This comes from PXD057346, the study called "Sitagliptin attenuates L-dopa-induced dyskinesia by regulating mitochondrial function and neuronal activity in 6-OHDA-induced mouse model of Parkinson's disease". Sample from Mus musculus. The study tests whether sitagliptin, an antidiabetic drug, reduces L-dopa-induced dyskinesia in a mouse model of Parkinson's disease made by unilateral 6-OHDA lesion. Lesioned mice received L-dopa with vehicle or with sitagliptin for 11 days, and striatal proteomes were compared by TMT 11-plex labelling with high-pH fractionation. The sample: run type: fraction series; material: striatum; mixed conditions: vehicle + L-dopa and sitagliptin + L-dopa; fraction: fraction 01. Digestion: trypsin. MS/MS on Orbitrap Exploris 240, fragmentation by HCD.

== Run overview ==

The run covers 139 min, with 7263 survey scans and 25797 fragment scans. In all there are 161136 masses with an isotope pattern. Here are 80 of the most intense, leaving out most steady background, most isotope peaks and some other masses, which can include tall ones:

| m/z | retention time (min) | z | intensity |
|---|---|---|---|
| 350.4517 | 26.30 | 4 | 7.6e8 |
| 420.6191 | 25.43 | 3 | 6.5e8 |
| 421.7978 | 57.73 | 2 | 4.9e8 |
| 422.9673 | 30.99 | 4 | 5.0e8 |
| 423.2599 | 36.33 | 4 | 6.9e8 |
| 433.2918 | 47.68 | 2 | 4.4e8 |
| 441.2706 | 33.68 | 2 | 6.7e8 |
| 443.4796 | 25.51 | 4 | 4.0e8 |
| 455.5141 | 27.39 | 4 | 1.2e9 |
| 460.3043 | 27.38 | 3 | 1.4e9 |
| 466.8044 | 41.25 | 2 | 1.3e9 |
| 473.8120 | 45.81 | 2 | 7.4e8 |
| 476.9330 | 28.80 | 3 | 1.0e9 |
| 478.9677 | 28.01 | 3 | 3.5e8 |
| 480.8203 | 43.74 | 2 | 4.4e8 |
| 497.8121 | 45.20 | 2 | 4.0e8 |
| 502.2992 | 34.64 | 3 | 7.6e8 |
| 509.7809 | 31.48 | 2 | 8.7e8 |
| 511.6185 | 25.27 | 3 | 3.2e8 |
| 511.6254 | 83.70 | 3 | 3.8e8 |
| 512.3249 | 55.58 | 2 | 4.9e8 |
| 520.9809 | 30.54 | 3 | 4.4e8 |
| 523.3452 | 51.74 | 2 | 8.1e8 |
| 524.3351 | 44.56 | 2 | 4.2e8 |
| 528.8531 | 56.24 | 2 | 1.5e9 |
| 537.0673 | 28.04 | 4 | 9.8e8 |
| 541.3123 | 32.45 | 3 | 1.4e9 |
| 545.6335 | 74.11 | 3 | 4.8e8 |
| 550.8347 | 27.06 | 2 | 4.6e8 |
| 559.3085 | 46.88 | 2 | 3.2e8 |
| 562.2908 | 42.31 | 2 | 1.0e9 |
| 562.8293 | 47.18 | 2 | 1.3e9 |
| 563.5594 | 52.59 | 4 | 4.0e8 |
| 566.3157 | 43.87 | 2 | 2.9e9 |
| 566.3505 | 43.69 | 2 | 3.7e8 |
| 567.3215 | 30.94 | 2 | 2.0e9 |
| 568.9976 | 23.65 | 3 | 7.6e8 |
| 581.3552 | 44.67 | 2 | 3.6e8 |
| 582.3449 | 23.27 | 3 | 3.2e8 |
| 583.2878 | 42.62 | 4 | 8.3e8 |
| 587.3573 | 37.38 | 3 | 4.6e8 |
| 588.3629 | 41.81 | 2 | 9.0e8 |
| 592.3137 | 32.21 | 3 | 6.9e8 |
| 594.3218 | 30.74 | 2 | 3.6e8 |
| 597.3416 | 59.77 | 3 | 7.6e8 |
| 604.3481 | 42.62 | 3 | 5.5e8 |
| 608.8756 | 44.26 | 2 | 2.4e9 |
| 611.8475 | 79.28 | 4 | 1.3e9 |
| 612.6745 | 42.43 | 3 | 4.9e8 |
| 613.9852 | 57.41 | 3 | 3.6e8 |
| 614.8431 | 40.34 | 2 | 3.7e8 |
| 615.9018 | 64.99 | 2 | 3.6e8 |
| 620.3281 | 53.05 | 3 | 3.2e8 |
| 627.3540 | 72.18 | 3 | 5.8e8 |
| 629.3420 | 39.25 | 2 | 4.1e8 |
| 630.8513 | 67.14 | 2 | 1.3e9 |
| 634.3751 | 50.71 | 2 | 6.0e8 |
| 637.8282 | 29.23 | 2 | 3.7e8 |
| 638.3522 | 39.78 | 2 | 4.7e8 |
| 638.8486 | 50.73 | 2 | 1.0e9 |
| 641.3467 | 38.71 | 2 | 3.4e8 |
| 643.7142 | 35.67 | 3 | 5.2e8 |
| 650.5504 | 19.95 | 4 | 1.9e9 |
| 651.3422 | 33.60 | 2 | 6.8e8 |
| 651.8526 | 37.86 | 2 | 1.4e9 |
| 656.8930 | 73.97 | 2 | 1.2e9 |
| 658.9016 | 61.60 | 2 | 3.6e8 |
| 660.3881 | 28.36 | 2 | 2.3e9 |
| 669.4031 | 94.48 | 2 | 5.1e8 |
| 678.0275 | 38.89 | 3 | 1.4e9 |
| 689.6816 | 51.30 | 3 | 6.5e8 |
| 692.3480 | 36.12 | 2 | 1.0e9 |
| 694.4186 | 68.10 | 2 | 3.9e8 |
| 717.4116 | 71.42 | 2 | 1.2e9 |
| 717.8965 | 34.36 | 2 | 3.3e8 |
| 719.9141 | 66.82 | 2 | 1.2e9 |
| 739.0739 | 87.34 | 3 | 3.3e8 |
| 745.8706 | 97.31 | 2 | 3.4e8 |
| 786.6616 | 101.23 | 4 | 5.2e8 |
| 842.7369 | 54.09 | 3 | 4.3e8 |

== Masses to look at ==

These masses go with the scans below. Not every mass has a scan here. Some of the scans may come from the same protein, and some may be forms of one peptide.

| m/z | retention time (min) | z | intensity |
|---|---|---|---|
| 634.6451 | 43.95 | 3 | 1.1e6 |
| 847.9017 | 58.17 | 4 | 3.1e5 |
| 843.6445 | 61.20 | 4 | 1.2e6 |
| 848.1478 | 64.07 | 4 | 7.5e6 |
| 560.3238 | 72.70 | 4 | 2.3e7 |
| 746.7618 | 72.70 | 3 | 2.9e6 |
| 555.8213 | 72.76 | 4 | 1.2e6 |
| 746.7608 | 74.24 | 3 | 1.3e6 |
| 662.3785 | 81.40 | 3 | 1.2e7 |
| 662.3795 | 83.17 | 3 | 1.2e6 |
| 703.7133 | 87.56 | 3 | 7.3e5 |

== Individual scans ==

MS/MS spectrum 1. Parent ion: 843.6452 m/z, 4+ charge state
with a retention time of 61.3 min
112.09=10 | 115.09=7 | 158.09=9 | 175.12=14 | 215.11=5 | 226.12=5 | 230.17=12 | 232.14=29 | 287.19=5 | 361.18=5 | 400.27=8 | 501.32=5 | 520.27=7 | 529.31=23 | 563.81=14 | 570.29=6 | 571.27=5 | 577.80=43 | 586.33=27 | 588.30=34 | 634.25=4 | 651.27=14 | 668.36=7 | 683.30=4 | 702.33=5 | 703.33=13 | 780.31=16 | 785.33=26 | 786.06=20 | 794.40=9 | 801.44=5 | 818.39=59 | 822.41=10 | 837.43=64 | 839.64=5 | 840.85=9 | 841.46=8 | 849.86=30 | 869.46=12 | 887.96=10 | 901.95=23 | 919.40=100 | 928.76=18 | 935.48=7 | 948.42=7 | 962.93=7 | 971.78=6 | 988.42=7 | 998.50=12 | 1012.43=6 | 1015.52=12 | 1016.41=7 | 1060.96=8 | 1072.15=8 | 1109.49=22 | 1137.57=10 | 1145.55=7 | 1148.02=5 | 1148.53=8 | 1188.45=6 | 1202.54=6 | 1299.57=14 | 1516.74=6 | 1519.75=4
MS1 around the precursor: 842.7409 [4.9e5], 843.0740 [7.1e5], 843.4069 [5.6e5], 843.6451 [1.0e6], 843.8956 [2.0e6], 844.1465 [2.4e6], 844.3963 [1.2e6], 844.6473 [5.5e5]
Leading candidate: (tmt)-GLEGPWERPPPLDEPQRDGN(-nh3)SEDQVEGR (moderate); (tmt)-GLEGPWERPPPLDEPQ(-nh3)RDGNSEDQVEGR (very low)
Explained peaks (top candidate):
- 175.12: y_1
- 232.14: y_2
- 361.18: y_3
- 588.30: y_5
- 703.33: y_6
- 919.40: y_8
- 1016.41: y_9
- 1188.45: y_11
- 785.33: y_14^2
- 849.86: y_15^2
- 1012.43: y_18^2
- 1060.96: y_19^2
- 1109.49: y_20^2
- 948.42: y_25^3
- 287.19: b_1
- 400.27: b_2
- 529.31: b_3
- 586.33: b_4
- 869.46: b_6
- 998.50: b_7
- 577.80: b_8^2
- 837.43: b_13^2
- 901.95: b_14^2
- 786.06: b_19^3
- 818.39: b_20^3
- 928.76: b_23^3
- 158.09: y_1-17
- 215.11: y_2-17
- 570.29: y_5-18
- 571.27: y_5-17
- 840.85: y_15-18^2
- 1137.57: b_8-17
- 501.32: a_3
- 841.46: a_6
- 226.12: PQ internal
- 520.27: PPPLD internal
- 651.27: PQRDGN(-nh3) internal
- 112.09: imm R-17
- 230.17: intact tag

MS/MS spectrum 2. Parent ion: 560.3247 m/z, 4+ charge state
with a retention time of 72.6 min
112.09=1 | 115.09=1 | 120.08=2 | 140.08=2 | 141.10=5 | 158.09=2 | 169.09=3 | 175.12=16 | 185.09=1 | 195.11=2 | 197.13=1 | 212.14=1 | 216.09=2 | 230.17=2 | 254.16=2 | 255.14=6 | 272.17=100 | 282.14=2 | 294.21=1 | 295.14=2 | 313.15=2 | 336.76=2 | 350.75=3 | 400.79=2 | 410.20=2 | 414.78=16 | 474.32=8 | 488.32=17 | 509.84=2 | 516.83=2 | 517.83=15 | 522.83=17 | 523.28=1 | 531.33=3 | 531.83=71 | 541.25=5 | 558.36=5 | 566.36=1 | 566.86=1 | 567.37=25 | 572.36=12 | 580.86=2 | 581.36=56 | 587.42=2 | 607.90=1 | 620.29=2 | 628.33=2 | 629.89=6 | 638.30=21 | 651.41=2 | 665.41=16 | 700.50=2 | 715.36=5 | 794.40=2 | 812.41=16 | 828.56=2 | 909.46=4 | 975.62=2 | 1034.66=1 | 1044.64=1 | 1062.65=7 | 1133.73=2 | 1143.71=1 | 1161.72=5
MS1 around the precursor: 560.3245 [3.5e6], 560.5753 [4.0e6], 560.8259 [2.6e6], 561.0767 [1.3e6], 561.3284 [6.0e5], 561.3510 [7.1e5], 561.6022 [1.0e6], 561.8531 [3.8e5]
Leading candidate: (tmt)-K(tmt)IQFSVPAPPSQLDPR (very high)
Explained peaks:
- 175.12: y_1
- 272.17: y_2
- 628.33: y_5
- 715.36: y_6
- 812.41: y_7
- 909.46: y_8
- 587.42: b_1
- 294.21: b_1^2
- 700.50: b_2
- 350.75: b_2^2
- 828.56: b_3
- 414.78: b_3^2
- 975.62: b_4
- 488.32: b_4^2
- 1062.65: b_5
- 531.83: b_5^2
- 1161.72: b_6
- 581.36: b_6^2
- 629.89: b_7^2
- 665.41: b_8^2
- 158.09: y_1-17
- 254.16: y_2-18
- 255.14: y_2-17
- 794.40: y_7-18
- 1044.64: b_5-18
- 522.83: b_5-18^2
- 1143.71: b_6-18
- 572.36: b_6-18^2
- 1034.66: a_5
- 1133.73: a_6
- 141.10: PA-28 internal
- 169.09: PA internal
- 185.09: PS internal
- 195.11: PP internal
- 197.13: VP internal
- 216.09: SQ internal
- 282.14: PPS internal
- 295.14: PSQ-18 internal
- 313.15: PSQ internal
- 410.20: PPSQ internal
- 523.28: PPSQL internal
- 541.25: PSQLD internal
- 638.30: PPSQLD internal
- 112.09: imm R-17
- 120.08: imm F
- 230.17: intact tag

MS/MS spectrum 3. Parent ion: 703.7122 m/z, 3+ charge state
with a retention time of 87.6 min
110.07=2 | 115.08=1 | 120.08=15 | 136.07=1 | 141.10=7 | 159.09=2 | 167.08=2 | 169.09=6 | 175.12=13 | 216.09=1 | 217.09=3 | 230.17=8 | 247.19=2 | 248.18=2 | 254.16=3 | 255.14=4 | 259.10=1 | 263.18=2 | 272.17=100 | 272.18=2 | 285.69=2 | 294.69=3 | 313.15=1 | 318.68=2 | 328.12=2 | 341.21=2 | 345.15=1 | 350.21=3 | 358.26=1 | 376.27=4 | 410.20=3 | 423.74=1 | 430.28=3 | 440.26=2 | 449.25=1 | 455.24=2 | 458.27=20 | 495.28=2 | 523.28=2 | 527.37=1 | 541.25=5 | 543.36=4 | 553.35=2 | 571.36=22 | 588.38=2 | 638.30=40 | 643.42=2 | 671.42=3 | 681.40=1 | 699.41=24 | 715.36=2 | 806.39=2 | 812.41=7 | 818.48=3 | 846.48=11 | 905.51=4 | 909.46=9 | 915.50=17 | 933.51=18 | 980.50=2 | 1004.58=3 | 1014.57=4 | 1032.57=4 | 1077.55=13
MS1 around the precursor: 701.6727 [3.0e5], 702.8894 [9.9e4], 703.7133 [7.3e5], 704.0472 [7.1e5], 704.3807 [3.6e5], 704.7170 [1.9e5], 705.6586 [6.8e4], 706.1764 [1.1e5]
Relative to scan 2, the neutral mass is about 129.15 Da lighter. The peaks in common include scan 2's y_1, y_2, y_6, y_7 and y_8. Moved by the same mass, divided by the ion's charge: that scan's b_1 to 458.27, b_2 to 571.36, b_3 to 699.41, b_3^2 to 350.21, b_4 to 846.48.
Leading candidate: (tmt)-K(succ)IQFSVPAPPSQLDPR (high)
Explained peaks:
- 175.12: y_1
- 272.17: y_2
- 715.36: y_6
- 812.41: y_7
- 909.46: y_8
- 455.24: y_8^2
- 980.50: y_9
- 1077.55: y_10
- 458.27: b_1
- 571.36: b_2
- 699.41: b_3
- 350.21: b_3^2
- 846.48: b_4
- 423.74: b_4^2
- 933.51: b_5
- 1032.57: b_6
- 254.16: y_2-18
- 255.14: y_2-17
- 553.35: b_2-18
- 681.40: b_3-18
- 341.21: b_3-18^2
- 915.50: b_5-18
- 1014.57: b_6-18
- 430.28: a_1
- 543.36: a_2
- 671.42: a_3
- 818.48: a_4
- 905.51: a_5
- 1004.58: a_6
- 141.10: PA-28 internal
- 169.09: PA internal
- 216.09: SQ internal
- 313.15: PSQ internal
- 410.20: PPSQ internal
- 523.28: PPSQL internal
- 541.25: PSQLD internal
- 638.30: PPSQLD internal
- 120.08: imm F
- 230.17: intact tag

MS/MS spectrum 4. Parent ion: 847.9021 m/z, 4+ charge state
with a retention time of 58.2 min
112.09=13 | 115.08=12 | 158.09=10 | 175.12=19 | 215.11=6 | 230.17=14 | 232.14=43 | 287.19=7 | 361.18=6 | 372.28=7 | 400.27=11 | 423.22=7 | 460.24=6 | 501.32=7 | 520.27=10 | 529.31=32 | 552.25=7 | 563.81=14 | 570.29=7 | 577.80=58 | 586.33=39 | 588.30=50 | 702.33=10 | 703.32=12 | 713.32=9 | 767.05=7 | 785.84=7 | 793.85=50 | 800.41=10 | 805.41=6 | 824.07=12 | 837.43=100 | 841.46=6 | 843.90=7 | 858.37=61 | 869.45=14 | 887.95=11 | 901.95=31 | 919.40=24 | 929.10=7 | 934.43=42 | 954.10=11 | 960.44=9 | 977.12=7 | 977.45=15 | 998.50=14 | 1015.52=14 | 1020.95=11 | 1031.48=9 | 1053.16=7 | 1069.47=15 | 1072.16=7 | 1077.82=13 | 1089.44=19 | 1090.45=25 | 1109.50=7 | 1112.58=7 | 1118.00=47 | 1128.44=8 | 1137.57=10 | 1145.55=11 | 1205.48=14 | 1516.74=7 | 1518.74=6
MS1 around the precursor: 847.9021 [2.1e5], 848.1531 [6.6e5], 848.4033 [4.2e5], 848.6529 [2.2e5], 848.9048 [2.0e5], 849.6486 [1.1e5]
Leading candidate: (tmt)-GLEGPWERPPPLDEPQRDGNSEDQVEGR (very high)
Explained peaks:
- 175.12: y_1
- 232.14: y_2
- 361.18: y_3
- 460.24: y_4
- 588.30: y_5
- 703.32: y_6
- 919.40: y_8
- 1090.45: y_10
- 1205.48: y_11
- 793.85: y_14^2
- 858.37: y_15^2
- 1020.95: y_18^2
- 1069.47: y_19^2
- 713.32: y_19^3
- 1118.00: y_20^2
- 954.10: y_25^3
- 287.19: b_1
- 400.27: b_2
- 529.31: b_3
- 586.33: b_4
- 869.45: b_6
- 998.50: b_7
- 577.80: b_8^2
- 837.43: b_13^2
- 901.95: b_14^2
- 767.05: b_18^3
- 824.07: b_20^3
- 934.43: b_23^3
- 977.12: b_24^3
- 1053.16: b_26^3
- 1072.16: b_27^3
- 158.09: y_1-17
- 215.11: y_2-17
- 570.29: y_5-18
- 1137.57: b_8-17
- 372.28: a_2
- 501.32: a_3
- 841.46: a_6
- 423.22: PPLD internal
- 520.27: PPPLD internal
- 112.09: imm R-17
- 230.17: intact tag
- 977.45: b_24^3 13C

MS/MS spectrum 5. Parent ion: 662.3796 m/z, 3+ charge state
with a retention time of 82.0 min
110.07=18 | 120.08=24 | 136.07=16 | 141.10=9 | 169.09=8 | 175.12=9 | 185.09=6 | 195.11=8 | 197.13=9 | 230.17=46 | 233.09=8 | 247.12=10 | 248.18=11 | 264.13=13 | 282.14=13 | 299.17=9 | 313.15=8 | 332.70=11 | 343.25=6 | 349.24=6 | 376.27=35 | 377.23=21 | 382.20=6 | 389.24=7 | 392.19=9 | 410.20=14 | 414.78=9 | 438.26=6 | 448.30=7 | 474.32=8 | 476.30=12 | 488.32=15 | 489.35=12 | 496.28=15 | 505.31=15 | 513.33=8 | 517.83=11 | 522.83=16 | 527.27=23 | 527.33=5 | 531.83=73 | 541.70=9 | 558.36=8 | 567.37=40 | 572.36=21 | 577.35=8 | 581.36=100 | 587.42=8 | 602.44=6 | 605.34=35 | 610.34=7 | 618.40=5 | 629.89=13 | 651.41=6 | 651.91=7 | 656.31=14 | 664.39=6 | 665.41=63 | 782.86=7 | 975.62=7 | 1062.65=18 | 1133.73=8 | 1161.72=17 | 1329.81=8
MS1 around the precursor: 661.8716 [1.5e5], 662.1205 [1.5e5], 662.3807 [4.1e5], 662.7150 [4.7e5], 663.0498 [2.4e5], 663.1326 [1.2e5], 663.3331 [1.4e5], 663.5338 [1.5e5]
Compared with scan 2, this peptide measures about 253.15 Da lighter. Shared peaks include scan 2's b_4, b_4^2, b_5, b_5^2, b_6, b_6^2, b_7^2 and b_8^2. Shifted by that mass: that scan's y_8 to 656.31 (y_6 here).
Leading candidate: (tmt)-K(tmt)IQFSVPAPPSQLD (very high)
Explained peaks:
- 247.12: y_2
- 656.31: y_6
- 587.42: b_1
- 414.78: b_3^2
- 975.62: b_4
- 488.32: b_4^2
- 1062.65: b_5
- 531.83: b_5^2
- 1161.72: b_6
- 581.36: b_6^2
- 629.89: b_7^2
- 1329.81: b_8
- 665.41: b_8^2
- 522.83: b_5-18^2
- 572.36: b_6-18^2
- 1133.73: a_6
- 141.10: PA-28 internal
- 169.09: PA internal
- 185.09: PS internal
- 195.11: PP internal
- 197.13: VP internal
- 264.13: PPS-18 internal
- 282.14: PPS internal
- 313.15: PSQ internal
- 410.20: PPSQ internal
- 120.08: imm F
- 230.17: intact tag

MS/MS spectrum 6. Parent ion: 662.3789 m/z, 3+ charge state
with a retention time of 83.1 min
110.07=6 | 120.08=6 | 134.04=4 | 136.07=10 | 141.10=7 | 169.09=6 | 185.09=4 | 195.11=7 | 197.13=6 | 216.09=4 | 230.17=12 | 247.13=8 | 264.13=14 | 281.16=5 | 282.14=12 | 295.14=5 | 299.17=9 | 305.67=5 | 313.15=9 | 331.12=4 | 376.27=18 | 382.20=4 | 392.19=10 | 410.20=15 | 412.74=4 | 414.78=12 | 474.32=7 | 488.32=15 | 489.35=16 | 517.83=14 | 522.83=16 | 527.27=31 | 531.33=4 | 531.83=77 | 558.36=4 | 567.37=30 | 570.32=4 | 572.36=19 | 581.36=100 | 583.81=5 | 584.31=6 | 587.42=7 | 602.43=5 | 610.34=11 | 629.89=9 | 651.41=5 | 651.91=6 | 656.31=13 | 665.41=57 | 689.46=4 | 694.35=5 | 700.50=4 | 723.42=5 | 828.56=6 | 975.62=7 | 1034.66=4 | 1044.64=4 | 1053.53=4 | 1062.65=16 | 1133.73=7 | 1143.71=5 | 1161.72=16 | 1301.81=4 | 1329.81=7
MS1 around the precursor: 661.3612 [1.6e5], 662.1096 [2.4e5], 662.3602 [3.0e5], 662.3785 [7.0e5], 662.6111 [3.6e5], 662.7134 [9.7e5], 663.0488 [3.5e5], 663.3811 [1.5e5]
Same precursor as scan 5. Recurring here: that scan's b_5^2, b_6, b_6^2, b_7^2, b_8, b_8^2, y_2 and y_6.
Leading candidate: (tmt)-K(tmt)IQFSVPAPPSQLD (very high)
Explained peaks:
- 134.04: y_1
- 247.13: y_2
- 656.31: y_6
- 587.42: b_1
- 700.50: b_2
- 828.56: b_3
- 414.78: b_3^2
- 975.62: b_4
- 488.32: b_4^2
- 1062.65: b_5
- 531.83: b_5^2
- 1161.72: b_6
- 581.36: b_6^2
- 629.89: b_7^2
- 1329.81: b_8
- 665.41: b_8^2
- 1044.64: b_5-18
- 522.83: b_5-18^2
- 1143.71: b_6-18
- 572.36: b_6-18^2
- 1034.66: a_5
- 1133.73: a_6
- 1301.81: a_8
- 141.10: PA-28 internal
- 169.09: PA internal
- 185.09: PS internal
- 195.11: PP internal
- 197.13: VP internal
- 216.09: SQ internal
- 264.13: PPS-18 internal
- 282.14: PPS internal
- 295.14: PSQ-18 internal
- 313.15: PSQ internal
- 410.20: PPSQ internal
- 120.08: imm F
- 230.17: intact tag

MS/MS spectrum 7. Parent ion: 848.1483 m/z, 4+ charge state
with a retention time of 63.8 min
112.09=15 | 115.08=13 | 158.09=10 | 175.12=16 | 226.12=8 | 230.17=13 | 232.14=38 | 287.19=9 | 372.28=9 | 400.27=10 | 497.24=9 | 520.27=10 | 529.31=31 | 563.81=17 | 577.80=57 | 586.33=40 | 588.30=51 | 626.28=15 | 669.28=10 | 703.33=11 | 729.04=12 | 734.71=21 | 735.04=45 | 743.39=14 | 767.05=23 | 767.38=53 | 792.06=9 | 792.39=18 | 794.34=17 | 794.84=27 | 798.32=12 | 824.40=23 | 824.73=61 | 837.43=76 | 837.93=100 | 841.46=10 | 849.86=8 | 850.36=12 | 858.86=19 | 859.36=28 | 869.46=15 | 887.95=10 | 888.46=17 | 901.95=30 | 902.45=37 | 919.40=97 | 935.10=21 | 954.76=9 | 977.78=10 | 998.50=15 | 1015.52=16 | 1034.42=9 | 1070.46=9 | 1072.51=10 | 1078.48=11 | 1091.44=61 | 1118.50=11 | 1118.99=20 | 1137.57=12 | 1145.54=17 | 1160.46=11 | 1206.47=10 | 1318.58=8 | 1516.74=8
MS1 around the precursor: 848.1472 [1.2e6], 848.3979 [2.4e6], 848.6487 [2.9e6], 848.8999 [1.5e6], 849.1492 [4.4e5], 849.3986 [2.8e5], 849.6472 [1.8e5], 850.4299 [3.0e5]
Compared with scan 4, the neutral mass is about 0.98 Da heavier. Shared peaks include scan 4's b_13^2, b_14^2, b_18^3, y_1, y_2, y_5, y_6 and y_8. Shifted by that mass, divided by the ion's charge: that scan's b_20^3 to 824.40, y_10 to 1091.44, y_11 to 1206.47, y_14^2 to 794.34, y_15^2 to 858.86.
Leading candidate: (tmt)-GLEGPWERPPPLDEPQRDGN(deam)SEDQVEGR (very high)
Explained peaks:
- 175.12: y_1
- 232.14: y_2
- 588.30: y_5
- 703.33: y_6
- 919.40: y_8
- 1034.42: y_9
- 1091.44: y_10
- 1206.47: y_11
- 794.34: y_14^2
- 858.86: y_15^2
- 1118.50: y_20^2
- 287.19: b_1
- 400.27: b_2
- 529.31: b_3
- 586.33: b_4
- 869.46: b_6
- 998.50: b_7
- 577.80: b_8^2
- 837.43: b_13^2
- 901.95: b_14^2
- 767.05: b_18^3
- 824.40: b_20^3
- 158.09: y_1-17
- 849.86: y_15-18^2
- 850.36: y_15-17^2
- 1137.57: b_8-17
- 372.28: a_2
- 841.46: a_6
- 226.12: PQ internal
- 497.24: PQRD internal
- 520.27: PPPLD internal
- 669.28: PQRDGN(deam) internal
- 112.09: imm R-17
- 230.17: intact tag
- 767.38: b_18^3 13C
- 794.84: y_14^2 13C
- 824.73: b_20^3 13C
- 837.93: b_13^2 13C
- 859.36: y_15^2 13C
- 902.45: b_14^2 13C
- 1118.99: y_20^2 13C

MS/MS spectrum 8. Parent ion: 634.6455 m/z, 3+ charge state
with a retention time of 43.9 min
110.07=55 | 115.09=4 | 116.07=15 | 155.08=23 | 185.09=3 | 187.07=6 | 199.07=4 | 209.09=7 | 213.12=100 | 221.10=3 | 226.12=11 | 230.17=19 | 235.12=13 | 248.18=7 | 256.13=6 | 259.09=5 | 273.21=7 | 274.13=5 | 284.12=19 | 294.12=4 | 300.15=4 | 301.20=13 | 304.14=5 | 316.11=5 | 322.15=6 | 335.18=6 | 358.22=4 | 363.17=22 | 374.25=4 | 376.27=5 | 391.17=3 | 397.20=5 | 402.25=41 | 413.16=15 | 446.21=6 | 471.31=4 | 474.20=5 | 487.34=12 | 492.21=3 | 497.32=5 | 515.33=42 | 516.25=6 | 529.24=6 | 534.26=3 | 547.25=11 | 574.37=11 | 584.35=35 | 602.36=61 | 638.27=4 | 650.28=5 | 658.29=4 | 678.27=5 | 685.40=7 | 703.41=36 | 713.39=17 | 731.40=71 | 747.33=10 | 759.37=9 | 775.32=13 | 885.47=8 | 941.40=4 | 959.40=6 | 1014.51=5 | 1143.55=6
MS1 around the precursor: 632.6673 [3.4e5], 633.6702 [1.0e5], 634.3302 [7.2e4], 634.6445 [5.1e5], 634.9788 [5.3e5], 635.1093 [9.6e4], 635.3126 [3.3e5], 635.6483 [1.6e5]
Leading candidate: (tmt)-ATLSEPGEEPQHPSPP (very high)
Explained peaks:
- 116.07: y_1
- 213.12: y_2
- 300.15: y_3
- 397.20: y_4
- 534.26: y_5
- 759.37: y_7
- 301.20: b_1
- 402.25: b_2
- 515.33: b_3
- 602.36: b_4
- 731.40: b_5
- 885.47: b_7
- 1014.51: b_8
- 1143.55: b_9
- 516.25: y_5-18
- 497.32: b_3-18
- 584.35: b_4-18
- 713.39: b_5-18
- 273.21: a_1
- 374.25: a_2
- 487.34: a_3
- 574.37: a_4
- 703.41: a_5
- 155.08: PG internal
- 185.09: PS internal
- 187.07: GE internal
- 226.12: PQ internal
- 235.12: HP internal
- 259.09: EE internal
- 284.12: EPG internal
- 304.14: HPS-18 internal
- 316.11: GEE internal
- 322.15: HPS internal
- 363.17: PQH internal
- 413.16: EPGE internal
- 492.21: EPQH internal
- 547.25: PQHPS internal
- 638.27: PGEEPQ internal
- 110.07: imm H
- 230.17: intact tag

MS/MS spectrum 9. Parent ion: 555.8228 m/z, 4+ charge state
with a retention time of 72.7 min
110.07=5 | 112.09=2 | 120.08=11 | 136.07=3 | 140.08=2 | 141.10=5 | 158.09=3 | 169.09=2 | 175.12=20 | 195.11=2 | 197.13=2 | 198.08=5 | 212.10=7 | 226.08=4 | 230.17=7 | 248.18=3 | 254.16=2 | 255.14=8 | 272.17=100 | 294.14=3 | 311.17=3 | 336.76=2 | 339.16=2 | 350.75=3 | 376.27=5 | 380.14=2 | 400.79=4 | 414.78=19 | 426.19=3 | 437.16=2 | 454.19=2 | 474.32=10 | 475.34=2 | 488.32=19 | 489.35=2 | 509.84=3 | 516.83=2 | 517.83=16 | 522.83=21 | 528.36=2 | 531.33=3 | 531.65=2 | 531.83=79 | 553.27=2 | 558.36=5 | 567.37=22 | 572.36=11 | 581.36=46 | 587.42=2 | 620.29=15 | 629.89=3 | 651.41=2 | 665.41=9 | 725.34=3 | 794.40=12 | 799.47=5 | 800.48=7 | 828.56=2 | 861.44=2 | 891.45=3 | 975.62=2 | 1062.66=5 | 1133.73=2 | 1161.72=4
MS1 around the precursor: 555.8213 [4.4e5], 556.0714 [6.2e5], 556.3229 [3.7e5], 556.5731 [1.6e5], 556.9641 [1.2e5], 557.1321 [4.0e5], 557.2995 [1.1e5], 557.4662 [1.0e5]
Compared with scan 2, the neutral mass is about 18.01 Da lighter. The peaks in common include that scan's b_5, b_5^2, b_6, b_6^2, b_7^2, b_8^2, y_1 and y_2. Shifted by that mass: that scan's y_7 to 794.40, y_8 to 891.45.
Leading candidate: (tmt)-K(tmt)IQFSVPAPPS(-h2o)QLDPR (low); (tmt)-K(tmt)IQFSVPAPPSQLD(-h2o)PR (very low)
Explained peaks (top candidate):
- 175.12: y_1
- 272.17: y_2
- 794.40: y_7
- 891.45: y_8
- 587.42: b_1
- 350.75: b_2^2
- 828.56: b_3
- 414.78: b_3^2
- 975.62: b_4
- 488.32: b_4^2
- 1062.66: b_5
- 531.83: b_5^2
- 1161.72: b_6
- 581.36: b_6^2
- 629.89: b_7^2
- 665.41: b_8^2
- 158.09: y_1-17
- 254.16: y_2-18
- 255.14: y_2-17
- 522.83: b_5-18^2
- 572.36: b_6-18^2
- 1133.73: a_6
- 141.10: PA-28 internal
- 169.09: PA internal
- 195.11: PP internal
- 197.13: VP internal
- 198.08: S(-h2o)Q internal
- 311.17: S(-h2o)QL internal
- 426.19: S(-h2o)QLD internal
- 620.29: PPS(-h2o)QLD internal
- 112.09: imm R-17
- 120.08: imm F
- 230.17: intact tag

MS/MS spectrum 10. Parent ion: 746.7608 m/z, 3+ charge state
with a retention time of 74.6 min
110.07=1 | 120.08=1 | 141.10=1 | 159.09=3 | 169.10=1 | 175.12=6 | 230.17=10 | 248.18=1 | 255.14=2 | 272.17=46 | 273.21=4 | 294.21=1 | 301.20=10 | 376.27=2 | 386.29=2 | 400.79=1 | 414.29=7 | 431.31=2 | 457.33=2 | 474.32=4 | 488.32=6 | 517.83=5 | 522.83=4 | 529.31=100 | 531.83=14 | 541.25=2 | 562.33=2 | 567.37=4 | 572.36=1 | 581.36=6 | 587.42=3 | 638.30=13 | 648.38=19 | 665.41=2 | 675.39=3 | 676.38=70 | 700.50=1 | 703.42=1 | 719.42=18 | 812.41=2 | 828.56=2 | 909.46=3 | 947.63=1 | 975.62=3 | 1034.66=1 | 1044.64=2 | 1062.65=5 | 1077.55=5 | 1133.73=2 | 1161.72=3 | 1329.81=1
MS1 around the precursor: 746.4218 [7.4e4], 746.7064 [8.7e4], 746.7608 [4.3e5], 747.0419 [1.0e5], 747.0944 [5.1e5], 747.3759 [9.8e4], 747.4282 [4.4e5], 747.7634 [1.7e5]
The same neutral mass as scan 2, in a different charge state, but 2 min later. The peaks in common include scan 2's b_5^2, b_6, b_6^2, b_8^2, y_1, y_2, y_7 and y_8.
Leading candidate: (tmt)-K(tmt)IQFSVPAPPSQLDPR (very high)
Explained peaks:
- 175.12: y_1
- 272.17: y_2
- 812.41: y_7
- 909.46: y_8
- 1077.55: y_10
- 587.42: b_1
- 294.21: b_1^2
- 700.50: b_2
- 828.56: b_3
- 975.62: b_4
- 488.32: b_4^2
- 1062.65: b_5
- 531.83: b_5^2
- 1161.72: b_6
- 581.36: b_6^2
- 1329.81: b_8
- 665.41: b_8^2
- 255.14: y_2-17
- 1044.64: b_5-18
- 522.83: b_5-18^2
- 572.36: b_6-18^2
- 947.63: a_4
- 1034.66: a_5
- 1133.73: a_6
- 541.25: PSQLD internal
- 638.30: PPSQLD internal
- 120.08: imm F
- 230.17: intact tag

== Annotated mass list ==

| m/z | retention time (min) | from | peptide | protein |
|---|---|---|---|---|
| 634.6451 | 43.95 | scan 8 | (tmt)-ATLSEPGEEPQHPSPP | Ppp1r1b |
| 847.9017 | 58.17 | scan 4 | (tmt)-GLEGPWERPPPLDEPQRDGNSEDQVEGR | Ppp1r1b |
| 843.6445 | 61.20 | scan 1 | (tmt)-GLEGPWERPPPLDEPQRDGN(-nh3)SEDQVEGR (site uncertain) | Ppp1r1b |
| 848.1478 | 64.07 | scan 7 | (tmt)-GLEGPWERPPPLDEPQRDGN(deam)SEDQVEGR | Ppp1r1b |
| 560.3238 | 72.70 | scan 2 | (tmt)-K(tmt)IQFSVPAPPSQLDPR | Ppp1r1b |
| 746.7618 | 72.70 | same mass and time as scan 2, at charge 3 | (tmt)-K(tmt)IQFSVPAPPSQLDPR | Ppp1r1b |
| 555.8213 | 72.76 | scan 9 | (tmt)-K(tmt)IQFSVPAPPS(-h2o)QLDPR (site uncertain) | Ppp1r1b |
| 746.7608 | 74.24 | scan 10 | (tmt)-K(tmt)IQFSVPAPPSQLDPR | Ppp1r1b |
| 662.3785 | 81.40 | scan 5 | (tmt)-K(tmt)IQFSVPAPPSQLD | Ppp1r1b |
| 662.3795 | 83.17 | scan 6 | (tmt)-K(tmt)IQFSVPAPPSQLD | Ppp1r1b |
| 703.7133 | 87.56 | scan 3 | (tmt)-K(succ)IQFSVPAPPSQLDPR | Ppp1r1b |

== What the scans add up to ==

- Scans 1, 2, 3, 4, 5, 6, 7, 8, 9 and 10: 4 peptides of Protein phosphatase 1 regulatory subunit 1B (Ppp1r1b, Q60829). These scans cover residues 8-23 and 151-194 of its 194 residues.